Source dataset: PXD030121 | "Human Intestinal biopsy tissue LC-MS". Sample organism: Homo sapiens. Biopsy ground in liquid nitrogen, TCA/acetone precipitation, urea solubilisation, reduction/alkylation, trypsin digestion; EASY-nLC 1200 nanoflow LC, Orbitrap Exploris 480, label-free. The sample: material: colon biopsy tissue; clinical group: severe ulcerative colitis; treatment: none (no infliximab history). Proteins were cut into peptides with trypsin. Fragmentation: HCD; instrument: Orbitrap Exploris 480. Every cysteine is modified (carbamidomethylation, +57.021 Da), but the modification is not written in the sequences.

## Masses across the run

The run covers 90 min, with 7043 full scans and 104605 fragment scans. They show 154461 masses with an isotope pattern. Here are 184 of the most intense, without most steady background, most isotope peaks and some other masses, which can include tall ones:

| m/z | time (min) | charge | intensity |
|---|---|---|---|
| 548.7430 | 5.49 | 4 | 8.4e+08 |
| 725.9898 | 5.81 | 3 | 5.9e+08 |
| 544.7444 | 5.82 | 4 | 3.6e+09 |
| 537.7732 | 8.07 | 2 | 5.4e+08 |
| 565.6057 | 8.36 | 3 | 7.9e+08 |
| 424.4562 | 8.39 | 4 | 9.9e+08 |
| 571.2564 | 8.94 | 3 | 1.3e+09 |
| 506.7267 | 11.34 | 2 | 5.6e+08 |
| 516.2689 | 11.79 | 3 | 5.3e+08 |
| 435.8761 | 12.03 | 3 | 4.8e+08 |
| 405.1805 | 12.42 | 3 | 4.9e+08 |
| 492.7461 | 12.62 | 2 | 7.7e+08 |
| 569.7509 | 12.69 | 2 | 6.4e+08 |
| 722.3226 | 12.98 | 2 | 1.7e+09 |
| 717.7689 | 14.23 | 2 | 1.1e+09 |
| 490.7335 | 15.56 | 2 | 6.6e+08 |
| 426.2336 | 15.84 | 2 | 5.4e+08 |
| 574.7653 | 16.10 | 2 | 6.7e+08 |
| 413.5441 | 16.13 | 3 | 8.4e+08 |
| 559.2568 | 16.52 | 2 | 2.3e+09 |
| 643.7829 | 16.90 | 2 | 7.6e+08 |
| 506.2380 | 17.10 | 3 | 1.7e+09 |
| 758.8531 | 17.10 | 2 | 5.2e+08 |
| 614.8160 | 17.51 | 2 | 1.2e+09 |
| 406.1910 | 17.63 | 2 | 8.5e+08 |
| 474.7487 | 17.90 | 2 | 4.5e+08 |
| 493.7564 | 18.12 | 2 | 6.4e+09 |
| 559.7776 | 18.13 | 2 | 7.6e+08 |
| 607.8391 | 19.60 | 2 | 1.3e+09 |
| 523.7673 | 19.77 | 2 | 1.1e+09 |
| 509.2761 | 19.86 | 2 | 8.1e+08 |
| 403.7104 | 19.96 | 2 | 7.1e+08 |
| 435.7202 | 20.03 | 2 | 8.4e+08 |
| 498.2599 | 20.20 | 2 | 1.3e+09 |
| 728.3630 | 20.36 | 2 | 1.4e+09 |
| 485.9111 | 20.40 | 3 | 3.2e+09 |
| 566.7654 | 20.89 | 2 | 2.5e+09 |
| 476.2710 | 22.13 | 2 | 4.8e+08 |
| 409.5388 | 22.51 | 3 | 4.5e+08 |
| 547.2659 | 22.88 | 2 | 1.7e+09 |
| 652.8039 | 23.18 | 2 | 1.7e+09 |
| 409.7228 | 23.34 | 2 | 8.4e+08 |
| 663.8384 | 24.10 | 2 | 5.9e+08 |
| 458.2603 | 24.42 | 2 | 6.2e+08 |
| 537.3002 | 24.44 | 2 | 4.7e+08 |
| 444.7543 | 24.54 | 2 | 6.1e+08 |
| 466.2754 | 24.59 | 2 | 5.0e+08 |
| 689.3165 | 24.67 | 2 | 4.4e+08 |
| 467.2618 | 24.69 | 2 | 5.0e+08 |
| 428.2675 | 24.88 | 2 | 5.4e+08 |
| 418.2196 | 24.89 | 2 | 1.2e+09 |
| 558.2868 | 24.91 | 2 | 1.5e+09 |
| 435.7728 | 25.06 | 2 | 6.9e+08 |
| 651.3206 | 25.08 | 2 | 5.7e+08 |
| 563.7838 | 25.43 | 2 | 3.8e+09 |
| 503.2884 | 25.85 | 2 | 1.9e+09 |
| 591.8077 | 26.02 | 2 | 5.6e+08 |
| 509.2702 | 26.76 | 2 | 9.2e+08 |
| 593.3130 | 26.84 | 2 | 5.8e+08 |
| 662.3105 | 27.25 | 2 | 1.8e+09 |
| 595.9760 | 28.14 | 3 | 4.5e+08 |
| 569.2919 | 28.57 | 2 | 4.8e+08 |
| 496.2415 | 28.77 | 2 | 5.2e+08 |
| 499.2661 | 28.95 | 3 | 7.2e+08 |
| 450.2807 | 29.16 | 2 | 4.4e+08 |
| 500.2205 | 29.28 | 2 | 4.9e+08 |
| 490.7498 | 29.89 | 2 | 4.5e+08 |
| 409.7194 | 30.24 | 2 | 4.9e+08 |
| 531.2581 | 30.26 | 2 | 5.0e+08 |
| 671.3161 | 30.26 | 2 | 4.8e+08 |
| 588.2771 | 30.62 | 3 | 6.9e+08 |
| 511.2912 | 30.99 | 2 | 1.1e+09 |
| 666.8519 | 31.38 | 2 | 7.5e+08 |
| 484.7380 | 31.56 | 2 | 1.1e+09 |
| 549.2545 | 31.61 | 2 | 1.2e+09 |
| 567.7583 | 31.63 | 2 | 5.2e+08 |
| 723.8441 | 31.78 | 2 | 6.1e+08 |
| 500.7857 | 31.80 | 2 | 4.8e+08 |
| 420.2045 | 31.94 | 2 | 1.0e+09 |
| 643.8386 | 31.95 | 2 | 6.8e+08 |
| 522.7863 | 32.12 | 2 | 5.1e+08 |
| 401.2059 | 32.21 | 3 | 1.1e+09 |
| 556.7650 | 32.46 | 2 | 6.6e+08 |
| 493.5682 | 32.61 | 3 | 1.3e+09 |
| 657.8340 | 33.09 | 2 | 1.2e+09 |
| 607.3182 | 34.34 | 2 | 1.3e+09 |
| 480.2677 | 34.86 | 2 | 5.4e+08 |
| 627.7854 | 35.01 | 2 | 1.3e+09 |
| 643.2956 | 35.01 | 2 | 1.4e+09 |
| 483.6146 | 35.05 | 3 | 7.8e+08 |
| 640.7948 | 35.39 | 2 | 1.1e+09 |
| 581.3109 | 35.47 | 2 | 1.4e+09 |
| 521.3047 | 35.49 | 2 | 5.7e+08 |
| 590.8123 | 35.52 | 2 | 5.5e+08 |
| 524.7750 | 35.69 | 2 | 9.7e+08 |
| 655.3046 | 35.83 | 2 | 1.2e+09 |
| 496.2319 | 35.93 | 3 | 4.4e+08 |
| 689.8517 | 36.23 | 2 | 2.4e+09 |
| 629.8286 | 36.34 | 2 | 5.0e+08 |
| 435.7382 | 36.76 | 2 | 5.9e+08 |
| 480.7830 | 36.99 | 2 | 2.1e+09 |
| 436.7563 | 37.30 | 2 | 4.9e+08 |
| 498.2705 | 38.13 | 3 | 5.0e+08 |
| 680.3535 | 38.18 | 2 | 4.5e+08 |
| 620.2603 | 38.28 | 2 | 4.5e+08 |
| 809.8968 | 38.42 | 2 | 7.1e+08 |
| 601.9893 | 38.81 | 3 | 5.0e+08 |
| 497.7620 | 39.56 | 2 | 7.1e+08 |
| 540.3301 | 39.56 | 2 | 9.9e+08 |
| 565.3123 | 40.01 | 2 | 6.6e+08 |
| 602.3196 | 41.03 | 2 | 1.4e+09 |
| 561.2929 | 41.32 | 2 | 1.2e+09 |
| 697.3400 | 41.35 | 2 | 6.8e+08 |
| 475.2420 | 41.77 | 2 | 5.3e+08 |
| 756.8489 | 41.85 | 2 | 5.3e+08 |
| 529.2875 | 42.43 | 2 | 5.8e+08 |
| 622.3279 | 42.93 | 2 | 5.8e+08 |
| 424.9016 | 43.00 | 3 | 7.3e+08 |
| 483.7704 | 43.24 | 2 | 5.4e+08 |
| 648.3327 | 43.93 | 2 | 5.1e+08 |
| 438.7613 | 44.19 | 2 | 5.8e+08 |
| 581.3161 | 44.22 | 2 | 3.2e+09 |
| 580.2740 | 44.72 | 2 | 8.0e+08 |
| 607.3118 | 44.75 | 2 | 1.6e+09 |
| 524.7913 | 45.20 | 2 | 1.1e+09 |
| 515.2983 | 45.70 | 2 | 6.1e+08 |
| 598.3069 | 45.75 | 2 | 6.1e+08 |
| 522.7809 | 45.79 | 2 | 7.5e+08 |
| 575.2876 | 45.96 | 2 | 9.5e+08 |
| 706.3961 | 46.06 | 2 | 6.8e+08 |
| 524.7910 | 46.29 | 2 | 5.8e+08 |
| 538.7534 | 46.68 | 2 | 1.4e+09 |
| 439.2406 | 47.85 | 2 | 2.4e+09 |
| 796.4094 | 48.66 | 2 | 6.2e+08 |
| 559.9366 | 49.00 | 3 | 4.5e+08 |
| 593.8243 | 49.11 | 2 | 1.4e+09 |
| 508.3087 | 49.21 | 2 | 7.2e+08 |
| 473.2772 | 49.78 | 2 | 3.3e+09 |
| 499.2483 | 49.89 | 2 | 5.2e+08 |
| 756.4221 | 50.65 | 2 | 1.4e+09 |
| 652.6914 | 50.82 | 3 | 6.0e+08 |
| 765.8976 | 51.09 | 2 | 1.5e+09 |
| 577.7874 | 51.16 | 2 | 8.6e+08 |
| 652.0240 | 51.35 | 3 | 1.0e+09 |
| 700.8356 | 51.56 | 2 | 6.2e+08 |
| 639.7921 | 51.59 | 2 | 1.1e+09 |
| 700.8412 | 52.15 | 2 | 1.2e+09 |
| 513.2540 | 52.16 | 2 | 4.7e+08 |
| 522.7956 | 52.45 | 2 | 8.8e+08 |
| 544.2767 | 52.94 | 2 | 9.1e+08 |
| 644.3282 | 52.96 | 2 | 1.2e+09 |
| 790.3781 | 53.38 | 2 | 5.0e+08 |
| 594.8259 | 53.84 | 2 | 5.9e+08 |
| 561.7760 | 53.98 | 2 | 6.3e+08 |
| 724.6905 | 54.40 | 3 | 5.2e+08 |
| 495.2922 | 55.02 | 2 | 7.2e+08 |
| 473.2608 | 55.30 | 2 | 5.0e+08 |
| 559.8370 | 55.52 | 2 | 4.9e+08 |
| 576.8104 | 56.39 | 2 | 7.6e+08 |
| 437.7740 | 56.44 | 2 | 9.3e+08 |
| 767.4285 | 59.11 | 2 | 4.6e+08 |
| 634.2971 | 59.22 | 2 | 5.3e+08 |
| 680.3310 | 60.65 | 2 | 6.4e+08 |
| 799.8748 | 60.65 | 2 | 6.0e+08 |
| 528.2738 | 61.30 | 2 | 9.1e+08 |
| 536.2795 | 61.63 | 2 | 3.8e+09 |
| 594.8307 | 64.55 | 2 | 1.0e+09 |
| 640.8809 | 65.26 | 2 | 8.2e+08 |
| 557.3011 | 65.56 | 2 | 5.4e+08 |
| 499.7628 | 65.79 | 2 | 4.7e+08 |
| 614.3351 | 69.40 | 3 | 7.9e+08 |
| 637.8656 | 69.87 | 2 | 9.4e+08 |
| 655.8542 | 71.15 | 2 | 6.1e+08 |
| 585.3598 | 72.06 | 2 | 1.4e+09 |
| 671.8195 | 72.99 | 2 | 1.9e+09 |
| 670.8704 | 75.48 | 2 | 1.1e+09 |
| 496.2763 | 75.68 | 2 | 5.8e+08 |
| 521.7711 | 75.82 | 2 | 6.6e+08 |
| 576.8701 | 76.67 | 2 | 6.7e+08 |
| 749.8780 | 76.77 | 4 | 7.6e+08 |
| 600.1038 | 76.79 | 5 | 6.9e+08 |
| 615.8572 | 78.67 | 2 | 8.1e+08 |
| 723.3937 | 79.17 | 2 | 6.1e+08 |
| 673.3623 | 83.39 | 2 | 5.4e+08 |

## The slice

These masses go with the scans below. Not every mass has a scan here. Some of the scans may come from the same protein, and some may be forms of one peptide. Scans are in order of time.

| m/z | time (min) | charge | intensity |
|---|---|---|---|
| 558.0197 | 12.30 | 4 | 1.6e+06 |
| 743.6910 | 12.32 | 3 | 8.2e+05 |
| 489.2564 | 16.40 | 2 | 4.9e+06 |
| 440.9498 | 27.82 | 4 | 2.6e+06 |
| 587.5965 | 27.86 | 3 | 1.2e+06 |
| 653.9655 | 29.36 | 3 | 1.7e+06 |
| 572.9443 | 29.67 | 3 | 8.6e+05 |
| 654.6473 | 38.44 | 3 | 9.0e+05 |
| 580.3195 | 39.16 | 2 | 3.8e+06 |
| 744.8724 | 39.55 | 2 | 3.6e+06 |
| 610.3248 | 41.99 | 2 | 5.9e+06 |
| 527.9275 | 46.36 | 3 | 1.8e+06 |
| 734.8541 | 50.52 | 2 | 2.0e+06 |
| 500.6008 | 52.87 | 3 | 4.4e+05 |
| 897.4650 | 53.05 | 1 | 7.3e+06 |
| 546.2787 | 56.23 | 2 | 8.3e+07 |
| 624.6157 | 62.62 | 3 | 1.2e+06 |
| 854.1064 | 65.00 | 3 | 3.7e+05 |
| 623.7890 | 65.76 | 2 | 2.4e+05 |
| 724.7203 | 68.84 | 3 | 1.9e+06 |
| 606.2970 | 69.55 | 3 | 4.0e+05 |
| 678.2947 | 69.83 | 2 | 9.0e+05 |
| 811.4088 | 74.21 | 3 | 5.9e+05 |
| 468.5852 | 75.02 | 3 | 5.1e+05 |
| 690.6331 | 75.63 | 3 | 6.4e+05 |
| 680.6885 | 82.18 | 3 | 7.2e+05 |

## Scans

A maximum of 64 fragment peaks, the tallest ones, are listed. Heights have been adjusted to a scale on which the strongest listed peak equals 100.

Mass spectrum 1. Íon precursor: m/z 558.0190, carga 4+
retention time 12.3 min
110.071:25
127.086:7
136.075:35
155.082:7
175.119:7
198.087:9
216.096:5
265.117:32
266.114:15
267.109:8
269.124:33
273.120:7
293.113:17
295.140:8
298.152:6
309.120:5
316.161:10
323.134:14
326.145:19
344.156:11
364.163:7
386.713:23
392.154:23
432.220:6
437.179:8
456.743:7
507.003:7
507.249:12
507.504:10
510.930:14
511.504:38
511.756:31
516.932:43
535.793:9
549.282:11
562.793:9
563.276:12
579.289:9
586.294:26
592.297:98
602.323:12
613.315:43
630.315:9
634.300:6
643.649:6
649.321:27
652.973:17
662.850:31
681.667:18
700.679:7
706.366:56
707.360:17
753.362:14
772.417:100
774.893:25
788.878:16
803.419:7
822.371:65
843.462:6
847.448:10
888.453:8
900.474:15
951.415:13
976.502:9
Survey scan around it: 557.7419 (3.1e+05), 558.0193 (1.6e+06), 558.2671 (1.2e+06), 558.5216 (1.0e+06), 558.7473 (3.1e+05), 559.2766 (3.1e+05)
Matched peaks: y1 +R at 175.119, y6 at 602.323, y11 2+ at 562.793, y12 2+ +T at 613.315, y13 2+ +V at 662.850, y14 2+ +S at 706.366, y15 2+ +H at 774.893, y15 3+ at 516.932, y17 3+ +PE at 592.297, y18 3+ +N at 630.315, y19 3+ +G at 649.321, y20 3+ +P at 681.667, y20 4+ at 511.504, y21 3+ +G at 700.679, b3-H2O at 266.114, b4-H2O at 323.134, b5-H2O at 437.179, internal PGN at 269.124, internal GPGN at 326.145, internal PEH at 364.163, Imm-H at 110.071, y20 4+ isotope at 511.756
Shortlist:
#1 EGPGNPEHSVTGRPPDTAASPR 99%
From: Pyrin (MEFV, O15553)

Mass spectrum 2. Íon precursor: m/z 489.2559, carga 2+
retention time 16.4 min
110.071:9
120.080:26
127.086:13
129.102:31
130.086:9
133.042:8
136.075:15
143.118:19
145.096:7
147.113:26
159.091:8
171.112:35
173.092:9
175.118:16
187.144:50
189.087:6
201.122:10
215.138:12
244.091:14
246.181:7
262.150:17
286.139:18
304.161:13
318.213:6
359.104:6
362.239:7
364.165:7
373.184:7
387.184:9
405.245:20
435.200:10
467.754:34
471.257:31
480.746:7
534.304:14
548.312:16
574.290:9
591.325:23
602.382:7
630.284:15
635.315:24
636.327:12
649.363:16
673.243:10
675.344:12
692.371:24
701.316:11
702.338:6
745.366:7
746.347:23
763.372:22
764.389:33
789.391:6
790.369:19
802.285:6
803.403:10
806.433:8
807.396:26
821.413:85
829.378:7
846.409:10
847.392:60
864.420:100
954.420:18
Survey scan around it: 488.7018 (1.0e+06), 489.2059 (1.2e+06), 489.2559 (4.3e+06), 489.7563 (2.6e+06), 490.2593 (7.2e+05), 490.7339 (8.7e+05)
Matched peaks: y1 +K at 147.113, y2 +K(carb) at 318.213, y3 +S at 405.245, y4 +W at 591.325, y5 +T at 692.371, y6 +D at 807.396, y7 +G at 864.420, b2 +IG at 171.112, b3 +D at 286.139, b4 +T at 387.184, y1-H2O at 129.102, y1-NH3 at 130.086, y4-NH3 at 574.290, y5-NH3 at 675.344, y6-H2O at 789.391, y6-NH3 at 790.369, y7-H2O at 846.409, y7-NH3 at 847.392, a2 at 143.118, precursor-NH3 2+ at 480.746, Imm-W at 159.091
Shortlist:
#1 IGDTWSK(carb)K 90%
From: Fibronectin (FN1, P02751)

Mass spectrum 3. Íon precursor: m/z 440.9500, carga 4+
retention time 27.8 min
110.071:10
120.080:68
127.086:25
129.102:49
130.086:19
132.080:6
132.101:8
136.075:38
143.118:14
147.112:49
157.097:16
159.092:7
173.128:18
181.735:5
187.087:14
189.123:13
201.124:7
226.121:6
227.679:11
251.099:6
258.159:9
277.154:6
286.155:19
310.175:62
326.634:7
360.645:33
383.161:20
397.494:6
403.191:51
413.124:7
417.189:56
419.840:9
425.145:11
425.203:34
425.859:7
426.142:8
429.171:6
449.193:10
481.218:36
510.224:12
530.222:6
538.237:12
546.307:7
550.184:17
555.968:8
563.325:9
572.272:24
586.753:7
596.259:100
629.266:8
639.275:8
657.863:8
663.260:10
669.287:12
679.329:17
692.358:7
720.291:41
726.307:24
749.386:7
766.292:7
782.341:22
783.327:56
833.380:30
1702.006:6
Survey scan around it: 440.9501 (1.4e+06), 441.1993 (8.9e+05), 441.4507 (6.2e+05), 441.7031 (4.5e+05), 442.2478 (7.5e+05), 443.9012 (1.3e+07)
Matched peaks: y1 +K at 147.112, y2 +Y at 310.175, y3 +D at 425.203, y4 +F at 572.272, b3 +DCH at 413.124, b4 +H at 550.184, b5 +L at 663.260, b6 +G at 720.291, b6 2+ at 360.645, b7 +I at 833.380, b7 2+ at 417.189, b8 2+ +Q at 481.218, b9 2+ +N at 538.237, b12 2+ +NFD at 726.307, y1-H2O at 129.102, y1-NH3 at 130.086, y5-NH3 at 669.287, y6-H2O at 782.341, y6-NH3 at 783.327, b10-NH3 2+ at 586.753, Imm-H at 110.071, Imm-F at 120.080, Imm-Y at 136.075
Shortlist:
#1 DCHHLGIQNNFDYK 99%
From: Deoxynucleoside triphosphate triphosphohydrolase SAMHD1 (SAMHD1, Q9Y3Z3)

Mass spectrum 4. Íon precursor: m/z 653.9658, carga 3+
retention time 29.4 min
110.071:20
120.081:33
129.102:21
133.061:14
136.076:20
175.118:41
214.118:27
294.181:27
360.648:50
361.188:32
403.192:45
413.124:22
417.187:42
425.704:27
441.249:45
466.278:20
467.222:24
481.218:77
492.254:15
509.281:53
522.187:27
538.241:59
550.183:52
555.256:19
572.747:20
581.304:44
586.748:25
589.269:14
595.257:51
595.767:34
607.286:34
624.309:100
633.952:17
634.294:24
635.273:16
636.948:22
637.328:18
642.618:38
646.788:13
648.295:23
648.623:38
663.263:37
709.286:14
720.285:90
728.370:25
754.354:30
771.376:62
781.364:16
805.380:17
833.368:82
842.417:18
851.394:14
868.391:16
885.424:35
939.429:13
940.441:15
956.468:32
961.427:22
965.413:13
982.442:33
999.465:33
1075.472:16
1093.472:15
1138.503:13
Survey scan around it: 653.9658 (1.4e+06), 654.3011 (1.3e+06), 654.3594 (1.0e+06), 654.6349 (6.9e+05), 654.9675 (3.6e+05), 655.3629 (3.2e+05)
Relative to scan 3, this peptide measures about 199.10 Da heavier. The peaks in common include that scan's b4, b5, b6, b6 2+, b7, b7 2+, b8 2+ and b9 2+. Moved by the same mass: scan 3's y2 to 509.281 (y3 here), y3 to 624.309 (y4 here), y4 to 771.376 (y5 here).
Matched peaks: y1 +R at 175.118, y3 +YK(carb) at 509.281, y4 +D at 624.309, y5 +F at 771.376, y6 +N at 885.424, y7 +N at 999.465, b3 +DCH at 413.124, b4 +H at 550.183, b5 +L at 663.263, b6 +G at 720.285, b6 2+ at 360.648, b7 +I at 833.368, b7 2+ at 417.187, b8 +Q at 961.427, b8 2+ at 481.218, b9 +N at 1075.472, b9 2+ at 538.241, b10 2+ +N at 595.257, y3-NH3 at 492.254, y4-NH3 at 607.286, y5-NH3 at 754.354, y6-NH3 at 868.391, y7-NH3 at 982.442, y8-H2O 2+ at 555.256, b10-NH3 2+ at 586.748, a4 at 522.187, a5 at 635.273, a7 at 805.380, precursor-NH3 3+ at 648.295, Imm-H at 110.071, Imm-F at 120.081, Imm-Y at 136.076
Shortlist:
#1 DCHHLGIQNNFDYK(carb)R 90%
From: Deoxynucleoside triphosphate triphosphohydrolase SAMHD1 (SAMHD1, Q9Y3Z3)

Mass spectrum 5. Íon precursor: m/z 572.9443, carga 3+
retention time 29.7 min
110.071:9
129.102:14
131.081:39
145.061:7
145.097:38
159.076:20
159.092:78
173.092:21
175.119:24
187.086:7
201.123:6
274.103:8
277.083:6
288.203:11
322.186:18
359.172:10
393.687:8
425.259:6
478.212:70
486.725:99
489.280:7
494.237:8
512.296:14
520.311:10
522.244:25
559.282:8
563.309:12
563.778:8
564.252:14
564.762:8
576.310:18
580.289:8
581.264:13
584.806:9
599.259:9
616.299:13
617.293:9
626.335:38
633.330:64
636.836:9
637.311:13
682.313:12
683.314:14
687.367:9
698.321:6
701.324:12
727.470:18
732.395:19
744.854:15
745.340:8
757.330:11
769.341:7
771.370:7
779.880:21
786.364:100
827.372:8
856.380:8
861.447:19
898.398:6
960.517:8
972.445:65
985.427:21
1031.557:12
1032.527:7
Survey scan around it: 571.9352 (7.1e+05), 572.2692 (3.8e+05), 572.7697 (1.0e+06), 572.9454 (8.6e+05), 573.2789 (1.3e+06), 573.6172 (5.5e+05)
Matched peaks: y1 +R at 175.119, y4 +TNV at 489.280, y5 +S at 576.310, y6 +G at 633.330, y7 +V at 732.395, y8 +E at 861.447, y9 +V at 960.517, y10 +A at 1031.557, y11 2+ +H at 584.806, y14 2+ +DFQ at 779.880, b2 +SA at 159.076, b3 +D at 274.103, b7 at 757.330, b8 +V at 856.380, b9 +E at 985.427, y5-NH3 at 559.282, y6-NH3 at 616.299, y14-NH3 2+ at 771.370, a2 at 131.081, Imm-H at 110.071
Shortlist:
#1 SADFQHAVEVGSTNVR 99%
From: Pyridoxal phosphate homeostasis protein (PLPBP, O94903)

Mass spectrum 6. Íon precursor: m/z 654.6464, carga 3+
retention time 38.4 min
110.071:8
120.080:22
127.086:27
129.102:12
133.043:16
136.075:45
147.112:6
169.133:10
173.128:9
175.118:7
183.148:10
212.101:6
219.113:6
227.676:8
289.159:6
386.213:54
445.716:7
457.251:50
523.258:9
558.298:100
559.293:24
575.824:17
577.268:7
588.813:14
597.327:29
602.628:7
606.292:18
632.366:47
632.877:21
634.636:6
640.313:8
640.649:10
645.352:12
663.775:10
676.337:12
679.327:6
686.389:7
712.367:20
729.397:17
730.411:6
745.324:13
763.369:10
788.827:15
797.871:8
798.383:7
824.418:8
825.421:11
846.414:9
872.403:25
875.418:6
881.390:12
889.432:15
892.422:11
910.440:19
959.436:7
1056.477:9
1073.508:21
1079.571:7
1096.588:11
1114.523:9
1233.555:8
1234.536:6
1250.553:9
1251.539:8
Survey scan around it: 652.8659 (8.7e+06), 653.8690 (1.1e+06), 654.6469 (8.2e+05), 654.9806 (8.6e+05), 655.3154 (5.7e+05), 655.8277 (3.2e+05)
Matched peaks: y1 +R at 175.118, y2 +N at 289.159, y3 +P at 386.213, y4 +A at 457.251, y5 +T at 558.298, y6 +K(carb) at 729.397, y7 +C at 889.432, b2 +NP at 212.101, b5 +IDH at 577.268, b6 +V at 676.337, b7 +S at 763.369, b8 +F at 910.440, b9 +Y at 1073.508, y6-NH3 at 712.367, y7-NH3 at 872.403, b8-H2O at 892.422, b9-NH3 at 1056.477, Imm-H at 110.071, Imm-F at 120.080, Imm-C(cam) at 133.043, Imm-Y at 136.075
Shortlist:
#1 NPIDHVSFYCK(carb)TAPNR 90%
From: Deoxynucleoside triphosphate triphosphohydrolase SAMHD1 (SAMHD1, Q9Y3Z3)

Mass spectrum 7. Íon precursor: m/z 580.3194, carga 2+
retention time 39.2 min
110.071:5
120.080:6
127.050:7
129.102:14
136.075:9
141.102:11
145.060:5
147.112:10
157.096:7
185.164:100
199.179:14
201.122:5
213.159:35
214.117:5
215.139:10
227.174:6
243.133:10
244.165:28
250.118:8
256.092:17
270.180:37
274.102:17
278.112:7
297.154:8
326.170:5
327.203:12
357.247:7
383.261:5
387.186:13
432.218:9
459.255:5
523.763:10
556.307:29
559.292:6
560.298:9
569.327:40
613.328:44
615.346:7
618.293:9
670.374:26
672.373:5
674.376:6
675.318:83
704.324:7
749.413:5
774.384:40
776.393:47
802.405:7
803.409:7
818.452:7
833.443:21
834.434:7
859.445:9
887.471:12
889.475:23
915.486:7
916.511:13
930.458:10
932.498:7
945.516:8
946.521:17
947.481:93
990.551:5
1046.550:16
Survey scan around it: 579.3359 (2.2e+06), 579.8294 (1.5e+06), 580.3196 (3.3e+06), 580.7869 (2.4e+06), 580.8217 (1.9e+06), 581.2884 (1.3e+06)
Matched peaks: y1 +K at 147.112, y2 +P at 244.165, y3 +L at 357.247, y5 +PD at 569.327, y6 +T at 670.374, y7 +Y at 833.443, y8 +N at 947.481, y9 +V at 1046.550, b2 +IV at 213.159, b3 +N at 327.203, y1-H2O at 129.102, y8-NH3 at 930.458, a2 at 185.164, internal PDL at 326.170, Imm-Y at 136.075
Shortlist:
#1 IVNYTPDLPK 99%
From: Stromelysin-1 (MMP3, P08254)
Further peaks fit a co-eluting peptide: GSELVGWAEGR [z=2] - b2 at 145.060, b3 at 274.102, b4 at 387.186, y4 at 432.218, y6 at 675.318, y7 at 774.384, y8 at 887.471

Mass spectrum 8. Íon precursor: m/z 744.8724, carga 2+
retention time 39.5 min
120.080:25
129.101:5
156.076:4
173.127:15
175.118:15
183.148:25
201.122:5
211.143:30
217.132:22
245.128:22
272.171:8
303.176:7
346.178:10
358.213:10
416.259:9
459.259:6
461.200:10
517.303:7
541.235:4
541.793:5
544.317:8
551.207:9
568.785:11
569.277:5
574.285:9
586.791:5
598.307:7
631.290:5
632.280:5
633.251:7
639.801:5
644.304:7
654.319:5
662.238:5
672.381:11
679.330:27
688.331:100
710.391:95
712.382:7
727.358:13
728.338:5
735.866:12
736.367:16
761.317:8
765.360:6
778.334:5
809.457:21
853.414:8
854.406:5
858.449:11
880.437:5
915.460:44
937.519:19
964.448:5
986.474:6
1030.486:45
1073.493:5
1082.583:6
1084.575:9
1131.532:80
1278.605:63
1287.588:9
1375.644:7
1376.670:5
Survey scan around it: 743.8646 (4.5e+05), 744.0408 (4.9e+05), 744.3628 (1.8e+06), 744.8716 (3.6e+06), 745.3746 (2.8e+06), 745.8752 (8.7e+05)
Matched peaks: y1 +R at 175.118, y2 +Q at 303.176, y3 +L at 416.259, y4 +Q at 544.317, y5 +Q at 672.381, y7 +DA at 858.449, y8 +G at 915.460, y9 +D at 1030.486, y10 +T at 1131.532, y11 +F at 1278.605, y11 2+ at 639.801, y12 +P at 1375.644, y12 2+ at 688.331, b2 +LP at 211.143, b3 +F at 358.213, b4 +T at 459.259, b5 +D at 574.285, b10 at 1073.493, y11-NH3 2+ at 631.290, y12-H2O 2+ at 679.330, a2 at 183.148, precursor-H2O 2+ at 735.866, precursor-NH3 2+ at 736.367, internal PF-CO at 217.132, internal PF at 245.128, internal PFTD at 461.200, internal PFTDGD at 633.251, Imm-F at 120.080
Shortlist:
#1 LPFTDGDAQQLQR 99%
From: Rap1 GTPase-activating protein 2 (RAP1GAP2, Q684P5)

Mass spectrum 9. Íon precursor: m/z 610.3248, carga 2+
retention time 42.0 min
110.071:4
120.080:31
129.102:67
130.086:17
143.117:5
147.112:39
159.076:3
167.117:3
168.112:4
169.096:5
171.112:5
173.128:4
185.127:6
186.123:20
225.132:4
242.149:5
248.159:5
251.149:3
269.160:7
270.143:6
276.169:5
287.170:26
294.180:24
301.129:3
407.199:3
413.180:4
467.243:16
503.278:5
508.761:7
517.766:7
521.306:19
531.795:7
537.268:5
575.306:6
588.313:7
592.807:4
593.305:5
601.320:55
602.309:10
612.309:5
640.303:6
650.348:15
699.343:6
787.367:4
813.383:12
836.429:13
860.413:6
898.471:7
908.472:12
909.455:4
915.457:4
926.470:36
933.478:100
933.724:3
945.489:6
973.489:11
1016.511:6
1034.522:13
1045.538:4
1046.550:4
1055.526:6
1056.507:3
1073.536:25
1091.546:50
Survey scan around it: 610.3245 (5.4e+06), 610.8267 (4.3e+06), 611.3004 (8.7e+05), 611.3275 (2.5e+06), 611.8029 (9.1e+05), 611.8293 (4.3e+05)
Matched peaks: y1 +K at 147.112, y2 +F at 294.180, y5 +GGL at 521.306, y6 +E at 650.348, y7 +W at 836.429, y8 +P at 933.478, y8 2+ at 467.243, y9 +T at 1034.522, y9 2+ at 517.766, y10 +G at 1091.546, b2 +KG at 186.123, b3 +T at 287.170, b6 +PWE at 699.343, b8 +GG at 813.383, b8 2+ at 407.199, b9 +L at 926.470, b10 +F at 1073.536, b10 2+ at 537.268, y1-H2O at 129.102, y1-NH3 at 130.086, y2-H2O at 276.169, y9-H2O at 1016.511, y9-H2O 2+ at 508.761, b2-H2O at 168.112, b2-NH3 at 169.096, b3-H2O at 269.160, b3-NH3 at 270.143, b10-H2O at 1055.526, b10-NH3 at 1056.507, a9 at 898.471, a10 at 1045.538, precursor-H2O 2+ at 601.320, internal GL-CO at 143.117, internal GT at 159.076, internal GL at 171.112, internal PWE at 413.180, internal PWEGGL at 640.303, Imm-F at 120.080, a10 isotope at 1046.550
Shortlist:
#1 KGTPWEGGLFK 99%
From: SUMO-conjugating enzyme UBC9 (UBE2I, P63279)

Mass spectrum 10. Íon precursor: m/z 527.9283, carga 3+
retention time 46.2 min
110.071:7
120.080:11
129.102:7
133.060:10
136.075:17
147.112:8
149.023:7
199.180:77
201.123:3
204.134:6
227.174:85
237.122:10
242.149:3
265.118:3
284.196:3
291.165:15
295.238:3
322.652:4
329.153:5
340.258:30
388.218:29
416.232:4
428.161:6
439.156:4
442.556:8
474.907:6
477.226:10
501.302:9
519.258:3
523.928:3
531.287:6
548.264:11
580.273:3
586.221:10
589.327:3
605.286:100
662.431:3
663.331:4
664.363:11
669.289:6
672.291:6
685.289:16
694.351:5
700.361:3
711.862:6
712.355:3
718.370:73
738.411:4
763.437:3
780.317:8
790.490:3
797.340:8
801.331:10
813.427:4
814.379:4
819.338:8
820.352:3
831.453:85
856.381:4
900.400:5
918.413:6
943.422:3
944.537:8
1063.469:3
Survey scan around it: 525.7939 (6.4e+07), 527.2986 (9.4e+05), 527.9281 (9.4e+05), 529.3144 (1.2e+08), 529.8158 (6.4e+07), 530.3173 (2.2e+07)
Matched peaks: y1 +K at 147.112, y2 +G at 204.134, y3 +S at 291.165, y4 +P at 388.218, y5 +L at 501.302, y6 +Y at 664.363, y7 +V at 763.437, b6 at 819.338, b7 +V at 918.413, y1-H2O at 129.102, y5-H2O 2+ at 242.149, b5-H2O at 672.291, b6-H2O at 801.331, b7-H2O at 900.400, b8-H2O at 1063.469, Imm-F at 120.080, Imm-Y at 136.075
Shortlist:
#1 ECRPFEVYLPSGK 99%
From: Pyrin (MEFV, O15553)

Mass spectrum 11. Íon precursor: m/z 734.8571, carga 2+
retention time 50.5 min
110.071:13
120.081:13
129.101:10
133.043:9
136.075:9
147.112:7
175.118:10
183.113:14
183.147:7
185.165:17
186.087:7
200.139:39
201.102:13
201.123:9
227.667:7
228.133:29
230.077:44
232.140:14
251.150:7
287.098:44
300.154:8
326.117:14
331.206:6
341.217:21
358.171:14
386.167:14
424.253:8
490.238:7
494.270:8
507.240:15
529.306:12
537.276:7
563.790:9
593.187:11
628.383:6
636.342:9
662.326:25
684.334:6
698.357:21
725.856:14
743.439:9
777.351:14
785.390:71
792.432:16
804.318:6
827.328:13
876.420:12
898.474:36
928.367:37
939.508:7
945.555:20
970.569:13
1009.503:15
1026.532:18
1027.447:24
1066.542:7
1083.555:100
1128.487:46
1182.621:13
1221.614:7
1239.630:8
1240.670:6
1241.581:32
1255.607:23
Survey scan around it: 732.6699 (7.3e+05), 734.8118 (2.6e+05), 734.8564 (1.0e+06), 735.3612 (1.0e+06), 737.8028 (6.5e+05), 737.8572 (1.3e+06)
Matched peaks: y1 +R at 175.118, y2 +G at 232.140, y3 +V at 331.206, y4 +Y at 494.270, y6 +GF at 698.357, y7 +S at 785.390, y8 +I at 898.474, y9 +Q at 1026.532, y10 +G at 1083.555, y11 +V at 1182.621, y12 +G at 1239.630, b2 +ND at 230.077, b3 +G at 287.098, b4 +V at 386.167, b7 +GQI at 684.334, y9-NH3 at 1009.503, y10-NH3 at 1066.542, y12-H2O at 1221.614, a4 at 358.171, precursor-H2O 2+ at 725.856, internal IS-H2O at 183.113, internal GQ at 186.087, internal IS at 201.123, Imm-F at 120.081, Imm-Y at 136.075
Shortlist:
#1 NDGVGQISGFYVGR 99%
From: Ferroptosis suppressor protein 1 (AIFM2, Q9BRQ8)
Further peaks fit a co-eluting peptide: NLLTVTSSDEMMK [z=2] - y1 at 147.112, b2 at 228.133, b3 at 341.217, y7 at 827.328, y8 at 928.367, y10 at 1128.487

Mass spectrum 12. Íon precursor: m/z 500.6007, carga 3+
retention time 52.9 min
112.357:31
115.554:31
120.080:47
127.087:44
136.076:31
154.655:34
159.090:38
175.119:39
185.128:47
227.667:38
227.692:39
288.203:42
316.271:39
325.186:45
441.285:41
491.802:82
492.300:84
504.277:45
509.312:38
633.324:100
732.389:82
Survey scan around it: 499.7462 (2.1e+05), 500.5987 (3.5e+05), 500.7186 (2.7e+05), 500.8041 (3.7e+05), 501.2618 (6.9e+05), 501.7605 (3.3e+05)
Matched peaks: y1 +R at 175.119, y2 +I at 288.203, y4 +SE at 504.277, y5 +E at 633.324, y6 +V at 732.389, b2 +IA at 185.128, b6 at 509.312, internal PGAV at 325.186
Shortlist:
#1 IAPGAVVCVESEIR 99%
From: Dynactin subunit 6 (DCTN6, O00399)

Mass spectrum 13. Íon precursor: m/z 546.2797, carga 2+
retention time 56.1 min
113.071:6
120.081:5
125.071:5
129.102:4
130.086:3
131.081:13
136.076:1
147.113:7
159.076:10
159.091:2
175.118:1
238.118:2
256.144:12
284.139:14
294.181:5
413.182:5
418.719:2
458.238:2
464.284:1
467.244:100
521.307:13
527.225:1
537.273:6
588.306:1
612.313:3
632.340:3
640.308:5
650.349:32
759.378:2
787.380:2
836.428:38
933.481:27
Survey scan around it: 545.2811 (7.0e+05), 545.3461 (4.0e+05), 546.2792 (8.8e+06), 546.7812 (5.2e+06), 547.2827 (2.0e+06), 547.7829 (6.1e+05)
Compared with scan 9, this peptide measures about 128.09 Da lighter. The peaks in common include that scan's y1, y2, y5, y6, y7, y8 and y8 2+. Shifted by that mass: that scan's b3 to 159.076 (b2 here).
Matched peaks: y1 +K at 147.113, y2 +F at 294.181, y4 +GL at 464.284, y5 +G at 521.307, y6 +E at 650.349, y7 +W at 836.428, y7 2+ at 418.719, y8 +P at 933.481, y8 2+ at 467.244, b2 +GT at 159.076, y1-H2O at 129.102, y1-NH3 at 130.086, y6-H2O at 632.340, y8-H2O 2+ at 458.238, b3-H2O at 238.118, a2 at 131.081, precursor-H2O 2+ at 537.273, internal PW-CO at 256.144, internal PW at 284.139, internal PWE at 413.182, internal PWEGG at 527.225, internal PWEGGL at 640.308, Imm-F at 120.081, Imm-W at 159.091
Shortlist:
#1 GTPWEGGLFK 99%
From: SUMO-conjugating enzyme UBC9 (UBE2I, P63279)

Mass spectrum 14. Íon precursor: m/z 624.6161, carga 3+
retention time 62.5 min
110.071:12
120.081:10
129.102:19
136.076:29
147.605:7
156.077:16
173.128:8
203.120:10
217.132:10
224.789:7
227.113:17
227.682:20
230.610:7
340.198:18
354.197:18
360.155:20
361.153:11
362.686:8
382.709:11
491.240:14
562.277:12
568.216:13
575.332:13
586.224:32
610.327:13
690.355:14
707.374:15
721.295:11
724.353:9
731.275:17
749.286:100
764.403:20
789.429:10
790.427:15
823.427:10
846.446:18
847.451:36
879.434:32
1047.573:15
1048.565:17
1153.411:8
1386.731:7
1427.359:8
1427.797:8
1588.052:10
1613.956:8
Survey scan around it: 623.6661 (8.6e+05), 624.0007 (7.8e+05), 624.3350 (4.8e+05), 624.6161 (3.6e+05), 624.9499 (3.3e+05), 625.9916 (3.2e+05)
Matched peaks: y1 +H at 156.077, y2 +A at 227.113, y3 +L at 340.198, y6 +GNV at 610.327, y7 +P at 707.374, y7 2+ at 354.197, y8 +G at 764.403, y8 2+ at 382.709, y9 +D at 879.434, y11 2+ +PF at 562.277, b5 at 586.224, b6 +Y at 749.286, y7-NH3 at 690.355, b5-H2O at 568.216, b6-H2O at 731.275, a6 at 721.295, internal PFD at 360.155, Imm-H at 110.071, Imm-F at 120.081, Imm-Y at 136.076
Shortlist:
#1 EHGDFYPFDGPGNVLAH 99%
From: Stromelysin-1 (MMP3, P08254)

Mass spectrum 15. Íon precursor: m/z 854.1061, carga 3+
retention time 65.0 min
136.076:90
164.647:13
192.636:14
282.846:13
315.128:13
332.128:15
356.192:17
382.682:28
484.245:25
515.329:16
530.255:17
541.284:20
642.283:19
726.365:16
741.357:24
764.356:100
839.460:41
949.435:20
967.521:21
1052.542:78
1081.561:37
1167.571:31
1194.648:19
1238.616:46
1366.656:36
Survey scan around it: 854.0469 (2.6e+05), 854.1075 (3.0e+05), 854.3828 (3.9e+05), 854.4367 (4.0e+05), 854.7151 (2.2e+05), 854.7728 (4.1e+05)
Matched peaks: y5 at 642.283, y6 +V at 741.357, y9 +PTI at 1052.542, y10 +D at 1167.571, y11 +A at 1238.616, y12 +Q at 1366.656, b5 at 530.255, b7 +PV at 726.365, b8 +L at 839.460, b9 +Q at 967.521, b10 +N at 1081.561, b10 2+ at 541.284, b11 +I at 1194.648, internal QAD at 315.128, internal LQN at 356.192
Shortlist:
#1 KASENPVLQNIQADPTIVCTSFK 99%
From: Peptidylprolyl isomerase domain and WD repeat-containing protein 1 (PPWD1, Q96BP3)

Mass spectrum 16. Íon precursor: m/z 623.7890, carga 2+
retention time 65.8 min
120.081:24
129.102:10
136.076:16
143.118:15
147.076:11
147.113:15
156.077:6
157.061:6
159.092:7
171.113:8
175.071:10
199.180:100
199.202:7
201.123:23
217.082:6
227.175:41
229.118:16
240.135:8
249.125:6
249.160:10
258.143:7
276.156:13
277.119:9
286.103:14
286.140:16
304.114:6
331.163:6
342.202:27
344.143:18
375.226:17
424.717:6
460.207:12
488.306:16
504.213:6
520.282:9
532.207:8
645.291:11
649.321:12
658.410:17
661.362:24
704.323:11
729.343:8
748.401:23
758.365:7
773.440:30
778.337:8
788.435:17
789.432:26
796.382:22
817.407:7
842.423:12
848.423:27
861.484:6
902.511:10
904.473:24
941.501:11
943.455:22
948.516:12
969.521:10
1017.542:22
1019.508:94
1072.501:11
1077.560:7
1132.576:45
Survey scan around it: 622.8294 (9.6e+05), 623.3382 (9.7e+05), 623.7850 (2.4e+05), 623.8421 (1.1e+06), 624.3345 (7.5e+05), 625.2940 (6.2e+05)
Matched peaks: y1 +K at 147.113, y2 +E at 276.156, y4 +ML at 520.282, y5 +E at 649.321, y6 +F at 796.382, y7 +F at 943.455, y8 +E at 1072.501, b2 +SS at 175.071, b3 +E at 304.114, y1-H2O at 129.102, y2-H2O at 258.143, b2-H2O at 157.061, b3-H2O at 286.103, a2 at 147.076, Imm-F at 120.081
Shortlist:
#1 SSEFFEMLEK 99%
From: Rap1 GTPase-activating protein 2 (RAP1GAP2, Q684P5)
Further peaks fit a co-eluting peptide: LLDMDGIIVEK [z=2] - b2 at 227.175, b3 at 342.202, y3 at 375.226, y4 at 488.306, b6 at 645.291, y6 at 658.410, y7 at 773.440, y9 at 1019.508

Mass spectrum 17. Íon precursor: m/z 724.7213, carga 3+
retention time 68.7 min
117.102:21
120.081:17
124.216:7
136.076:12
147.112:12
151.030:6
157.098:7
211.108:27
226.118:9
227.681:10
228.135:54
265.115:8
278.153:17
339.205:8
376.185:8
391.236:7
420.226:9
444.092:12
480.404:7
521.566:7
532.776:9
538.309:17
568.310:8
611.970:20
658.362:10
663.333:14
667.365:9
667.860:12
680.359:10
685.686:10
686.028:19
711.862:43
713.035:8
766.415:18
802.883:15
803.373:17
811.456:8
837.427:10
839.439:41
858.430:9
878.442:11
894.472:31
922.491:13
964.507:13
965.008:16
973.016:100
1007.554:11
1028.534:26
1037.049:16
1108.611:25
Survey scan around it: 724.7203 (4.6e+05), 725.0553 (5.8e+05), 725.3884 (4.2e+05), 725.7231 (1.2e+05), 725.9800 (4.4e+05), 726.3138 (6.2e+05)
Matched peaks: y1 +K at 147.112, y2 +M at 278.153, y3 +L at 391.236, y4 +F at 538.309, y6 +LD at 766.415, y7 +Q at 894.472, y8 +L at 1007.554, y9 +T at 1108.611, y11 2+ +PQ at 667.365, y15 2+ at 922.491, y16 2+ +T at 973.016, y17 2+ +Q at 1037.049, b2 +VQ at 228.135, b7 at 839.439, b7 2+ at 420.226, b9 2+ +PQ at 532.776, y11-H2O 2+ at 658.362, y16-NH3 2+ at 964.507, y17-NH3 2+ at 1028.534, b2-NH3 at 211.108, internal PQ at 226.118, internal LDF at 376.185, internal PQTLQ at 568.310, Imm-F at 120.081, y11 2+ isotope at 667.860, y16-NH3 2+ isotope at 965.008
Shortlist:
#1 VQTERPQPQTLQLDFLMK 99%
From: Dynactin subunit 6 (DCTN6, O00399)

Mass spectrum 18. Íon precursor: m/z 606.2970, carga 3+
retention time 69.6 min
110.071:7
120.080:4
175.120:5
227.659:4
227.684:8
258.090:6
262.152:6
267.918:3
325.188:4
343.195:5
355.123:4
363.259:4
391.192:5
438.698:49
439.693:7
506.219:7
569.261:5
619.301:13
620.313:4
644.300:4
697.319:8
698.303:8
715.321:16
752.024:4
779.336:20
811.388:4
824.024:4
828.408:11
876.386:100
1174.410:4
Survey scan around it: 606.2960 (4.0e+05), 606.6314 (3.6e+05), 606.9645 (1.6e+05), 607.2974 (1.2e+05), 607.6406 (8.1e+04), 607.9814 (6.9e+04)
Matched peaks: y1 +R at 175.120, y2 +S at 262.152, y3 +E at 391.192, y4 +D at 506.219, y5 +L at 619.301, y6 +C at 779.336, y7 +P at 876.386, y7 2+ at 438.698, b6 at 644.300, b7 +A at 715.321, b8 +L at 828.408, b3-H2O at 355.123, b5-H2O at 569.261, b7-H2O at 697.319, b7-NH3 at 698.303, b8-NH3 at 811.388, internal PC at 258.090, internal ITGA at 343.195
Shortlist:
#1 ENEITGALLPCLDESR 99%
From: Deoxynucleoside triphosphate triphosphohydrolase SAMHD1 (SAMHD1, Q9Y3Z3)

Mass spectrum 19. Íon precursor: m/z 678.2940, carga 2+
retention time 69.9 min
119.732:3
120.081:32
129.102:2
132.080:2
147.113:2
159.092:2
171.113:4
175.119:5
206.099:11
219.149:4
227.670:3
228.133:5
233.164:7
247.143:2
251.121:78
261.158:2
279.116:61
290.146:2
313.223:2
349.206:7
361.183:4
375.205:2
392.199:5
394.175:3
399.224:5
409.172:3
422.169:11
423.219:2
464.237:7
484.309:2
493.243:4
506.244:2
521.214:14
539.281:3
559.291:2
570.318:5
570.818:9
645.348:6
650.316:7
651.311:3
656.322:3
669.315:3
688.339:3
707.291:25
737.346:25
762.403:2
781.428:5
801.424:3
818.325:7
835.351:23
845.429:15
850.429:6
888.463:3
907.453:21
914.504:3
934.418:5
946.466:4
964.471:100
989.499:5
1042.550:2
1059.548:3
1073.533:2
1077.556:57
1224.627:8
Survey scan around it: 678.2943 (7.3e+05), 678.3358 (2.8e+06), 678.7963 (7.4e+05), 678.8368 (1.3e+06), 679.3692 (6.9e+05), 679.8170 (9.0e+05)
Matched peaks: y1 +R at 175.119, y2 +D at 290.146, y3 +A at 361.183, y4 +C at 521.214, y5 +W at 707.291, y6 +Q at 835.351, y7 +V at 934.418, b3 +(pyro)-QYF at 422.169, y6-NH3 at 818.325, y6-H2O 2+ at 409.172, a3 at 394.175, internal FVQ at 375.205, Imm-F at 120.081, Imm-W at 159.092
Shortlist:
#1 (pyro)-QYFVQWCADR 99%
From: Deoxynucleoside triphosphate triphosphohydrolase SAMHD1 (SAMHD1, Q9Y3Z3)
Further peaks fit a co-eluting peptide: MFIGGLSWDTTK [z=2] - y1 at 147.113, b2 at 279.116, y3 at 349.206, b3 at 392.199, y4 at 464.237, b5 at 506.244, y5 at 650.316, y6 at 737.346, y7 at 850.429, y8 at 907.453, y9 at 964.471, y10 at 1077.556, y11 at 1224.627

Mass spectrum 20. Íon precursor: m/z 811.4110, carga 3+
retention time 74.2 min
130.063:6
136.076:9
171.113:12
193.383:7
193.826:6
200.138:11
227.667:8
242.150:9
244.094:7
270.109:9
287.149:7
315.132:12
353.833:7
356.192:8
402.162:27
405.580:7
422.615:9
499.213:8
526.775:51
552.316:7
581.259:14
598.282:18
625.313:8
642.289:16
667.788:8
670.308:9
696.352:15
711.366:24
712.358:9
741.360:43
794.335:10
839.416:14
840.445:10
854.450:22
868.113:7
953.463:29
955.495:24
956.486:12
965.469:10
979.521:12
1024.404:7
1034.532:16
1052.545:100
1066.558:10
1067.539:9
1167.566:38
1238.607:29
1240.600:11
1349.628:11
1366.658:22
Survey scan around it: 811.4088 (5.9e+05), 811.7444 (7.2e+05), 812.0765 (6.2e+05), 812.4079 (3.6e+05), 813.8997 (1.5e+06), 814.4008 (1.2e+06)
Relative to scan 15, this peptide measures about 128.09 Da lighter. The peaks in common include scan 15's y5, y6, y9, y10, y11 and y12. Moved by the same mass: that scan's b5 to 402.162 (b4 here), b7 to 598.282 (b6 here), b8 to 711.366 (b7 here), b9 to 839.416 (b8 here), b10 to 953.463 (b9 here).
Matched peaks: y5 at 642.289, y6 +V at 741.360, y7 +I at 854.450, y8 +T at 955.495, y9 +P at 1052.545, y9 2+ at 526.775, y10 +D at 1167.566, y11 +A at 1238.607, y12 +Q at 1366.658, b4 at 402.162, b5 +P at 499.213, b6 +V at 598.282, b7 +L at 711.366, b8 +Q at 839.416, b9 +N at 953.463, b10 +I at 1066.558, y9-H2O at 1034.532, y12-NH3 at 1349.628, b3-H2O at 270.109, b6-NH3 at 581.259, internal LQ at 242.150, internal EN at 244.094, internal QAD at 315.132, internal LQN at 356.192, internal PVLQN at 552.316
Shortlist:
#1 ASENPVLQNIQADPTIVCTSFK 99%
From: Peptidylprolyl isomerase domain and WD repeat-containing protein 1 (PPWD1, Q96BP3)

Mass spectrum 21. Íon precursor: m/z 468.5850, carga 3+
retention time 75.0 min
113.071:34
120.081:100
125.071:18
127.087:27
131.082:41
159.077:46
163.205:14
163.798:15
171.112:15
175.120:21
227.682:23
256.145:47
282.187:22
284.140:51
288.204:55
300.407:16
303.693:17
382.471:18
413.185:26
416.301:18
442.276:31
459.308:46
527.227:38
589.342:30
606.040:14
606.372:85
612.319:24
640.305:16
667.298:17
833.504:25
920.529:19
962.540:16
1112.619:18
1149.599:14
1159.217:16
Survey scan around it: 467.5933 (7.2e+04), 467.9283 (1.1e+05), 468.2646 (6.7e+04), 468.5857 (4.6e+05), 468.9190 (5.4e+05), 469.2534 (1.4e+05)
Against scan 13, the neutral mass is about 312.19 Da heavier. Shared peaks include that scan's b2. Shifted by that mass: scan 13's y1 to 459.308 (y3 here), y2 to 606.372 (y4 here), y5 to 833.504 (y7 here), y6 to 962.540 (y8 here).
Matched peaks: y1 +R at 175.120, y2 +L at 288.204, y3 +K(carb) at 459.308, y4 +F at 606.372, y4 2+ at 303.693, y7 +GGL at 833.504, y8 +E at 962.540, b2 +GT at 159.077, y3-NH3 at 442.276, y4-NH3 at 589.342, a2 at 131.082, internal GL at 171.112, internal PW-CO at 256.145, internal PW at 284.140, internal PWE at 413.185, internal PWEGG at 527.227, Imm-F at 120.081
Shortlist:
#1 GTPWEGGLFK(carb)LR 90%
From: SUMO-conjugating enzyme UBC9 (UBE2I, P63279)

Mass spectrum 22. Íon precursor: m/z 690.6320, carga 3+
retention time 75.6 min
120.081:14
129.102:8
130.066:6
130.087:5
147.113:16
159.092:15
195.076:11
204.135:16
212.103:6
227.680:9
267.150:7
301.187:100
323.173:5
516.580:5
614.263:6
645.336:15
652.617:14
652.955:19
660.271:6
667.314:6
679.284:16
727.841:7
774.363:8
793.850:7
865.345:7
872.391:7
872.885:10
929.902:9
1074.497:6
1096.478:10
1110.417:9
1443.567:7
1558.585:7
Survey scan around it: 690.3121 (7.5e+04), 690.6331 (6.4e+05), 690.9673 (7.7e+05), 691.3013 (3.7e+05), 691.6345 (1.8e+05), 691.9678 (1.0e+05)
Matched peaks: y1 +K at 147.113, y2 +G at 204.135, y3 +P at 301.187, y6 +CAI at 645.336, y6 2+ at 323.173, y9 +NWE(na) at 1096.478, y10 2+ +M at 614.263, y12 2+ +NL at 727.841, y15 2+ +GTM at 872.391, y16 2+ +D at 929.902, y17 3+ +P at 652.617, b2 +NP at 212.103, y1-H2O at 129.102, y1-NH3 at 130.087, b2-NH3 at 195.076, Imm-W at 159.092, y17 3+ isotope at 652.955, y15 2+ isotope at 872.885
Shortlist:
#1 NPDGTMNLMNWECAIPGK, carrying a sodium ion in place of a proton (+21.982 Da) at an undetermined site 90%
From: SUMO-conjugating enzyme UBC9 (UBE2I, P63279)

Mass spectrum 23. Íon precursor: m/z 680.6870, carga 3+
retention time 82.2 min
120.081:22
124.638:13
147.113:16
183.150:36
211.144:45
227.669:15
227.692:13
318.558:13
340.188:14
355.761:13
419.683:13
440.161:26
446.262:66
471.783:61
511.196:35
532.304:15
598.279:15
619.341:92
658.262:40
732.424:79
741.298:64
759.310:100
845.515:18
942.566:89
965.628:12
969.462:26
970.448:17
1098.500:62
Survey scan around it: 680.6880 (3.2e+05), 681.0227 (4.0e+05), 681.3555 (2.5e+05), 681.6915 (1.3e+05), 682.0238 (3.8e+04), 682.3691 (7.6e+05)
Matched peaks: y1 +K at 147.113, y5 at 532.304, y6 +S at 619.341, y7 +L at 732.424, y8 +L at 845.515, y9 +P at 942.566, y9 2+ at 471.783, b3 +(ac)-MEH at 440.161, b4 +A at 511.196, b5 +F at 658.262, b6 +T at 759.310, b8 +PL at 969.462, b9 +E at 1098.500, b10 2+ +P at 598.279, b6-H2O at 741.298, b7-H2O 2+ at 419.683, internal PL-CO at 183.150, internal PL at 211.144, internal PLE at 340.188, Imm-F at 120.081
Shortlist:
#1 (ac)-MEHAFTPLEPLLSTGNLK 99%
From: Thiamine pyrophosphokinase 1 (TPK1, Q9H3S4)

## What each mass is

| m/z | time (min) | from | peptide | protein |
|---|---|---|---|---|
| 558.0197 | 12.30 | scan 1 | EGPGNPEHSVTGRPPDTAASPR | MEFV |
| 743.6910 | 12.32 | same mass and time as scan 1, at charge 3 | EGPGNPEHSVTGRPPDTAASPR | MEFV |
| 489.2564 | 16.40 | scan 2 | IGDTWSK(carb)K | FN1 |
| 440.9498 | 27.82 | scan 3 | DCHHLGIQNNFDYK | SAMHD1 |
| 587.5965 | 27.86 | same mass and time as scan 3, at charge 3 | DCHHLGIQNNFDYK | SAMHD1 |
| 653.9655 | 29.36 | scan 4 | DCHHLGIQNNFDYK(carb)R | SAMHD1 |
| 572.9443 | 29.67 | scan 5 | SADFQHAVEVGSTNVR | PLPBP |
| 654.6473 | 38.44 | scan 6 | NPIDHVSFYCK(carb)TAPNR | SAMHD1 |
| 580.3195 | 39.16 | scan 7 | IVNYTPDLPK | MMP3 |
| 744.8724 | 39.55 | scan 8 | LPFTDGDAQQLQR | RAP1GAP2 |
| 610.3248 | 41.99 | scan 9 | KGTPWEGGLFK | UBE2I |
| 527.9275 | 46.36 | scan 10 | ECRPFEVYLPSGK | MEFV |
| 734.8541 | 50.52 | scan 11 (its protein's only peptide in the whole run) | NDGVGQISGFYVGR | AIFM2 (rests on one peptide) |
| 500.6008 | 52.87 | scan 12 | IAPGAVVCVESEIR | DCTN6 |
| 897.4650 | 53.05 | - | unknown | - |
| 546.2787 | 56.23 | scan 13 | GTPWEGGLFK | UBE2I |
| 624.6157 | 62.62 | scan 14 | EHGDFYPFDGPGNVLAH | MMP3 |
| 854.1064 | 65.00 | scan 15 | KASENPVLQNIQADPTIVCTSFK | PPWD1 |
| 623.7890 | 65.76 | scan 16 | SSEFFEMLEK | RAP1GAP2 |
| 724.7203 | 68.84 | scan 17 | VQTERPQPQTLQLDFLMK | DCTN6 |
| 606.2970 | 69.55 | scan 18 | ENEITGALLPCLDESR | SAMHD1 |
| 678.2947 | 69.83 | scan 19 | (pyro)-QYFVQWCADR | SAMHD1 |
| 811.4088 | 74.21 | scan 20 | ASENPVLQNIQADPTIVCTSFK | PPWD1 |
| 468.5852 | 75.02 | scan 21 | GTPWEGGLFK(carb)LR | UBE2I |
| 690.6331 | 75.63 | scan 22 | NPDGTMNLMNWECAIPGK with a sodium ion in place of a proton (+21.982 Da); the site is not settled | UBE2I |
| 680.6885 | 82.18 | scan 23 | (ac)-MEHAFTPLEPLLSTGNLK | TPK1 |

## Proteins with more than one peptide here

- Scans 1 and 10: 2 peptides of Pyrin (MEFV, O15553). These scans cover residues 225-237 and 293-314 of its 781 residues.
- Scans 3, 4, 6, 18 and 19: 5 peptides of Deoxynucleoside triphosphate triphosphohydrolase SAMHD1 (SAMHD1, Q9Y3Z3). These scans cover residues 70-85, 319-333, 513-528 and 567-576 of its 626 residues.
- Scans 7 and 14: 2 peptides of Stromelysin-1 (MMP3, P08254). These scans cover residues 118-127 and 167-183 of its 477 residues.
- Scans 8 and 16: 2 peptides of Rap1 GTPase-activating protein 2 (RAP1GAP2, Q684P5). These scans cover residues 56-65 and 339-351 of its 730 residues.
- Scans 9, 13, 21 and 22: 4 peptides of SUMO-conjugating enzyme UBC9 (UBE2I, P63279). These scans cover residues 31-61 of its 158 residues.
- Scans 12 and 17: 2 peptides of Dynactin subunit 6 (DCTN6, O00399). These scans cover residues 11-24 and 152-169 of its 190 residues.
- Scans 15 and 20: 2 peptides of Peptidylprolyl isomerase domain and WD repeat-containing protein 1 (PPWD1, Q96BP3). These scans cover residues 422-444 of its 646 residues.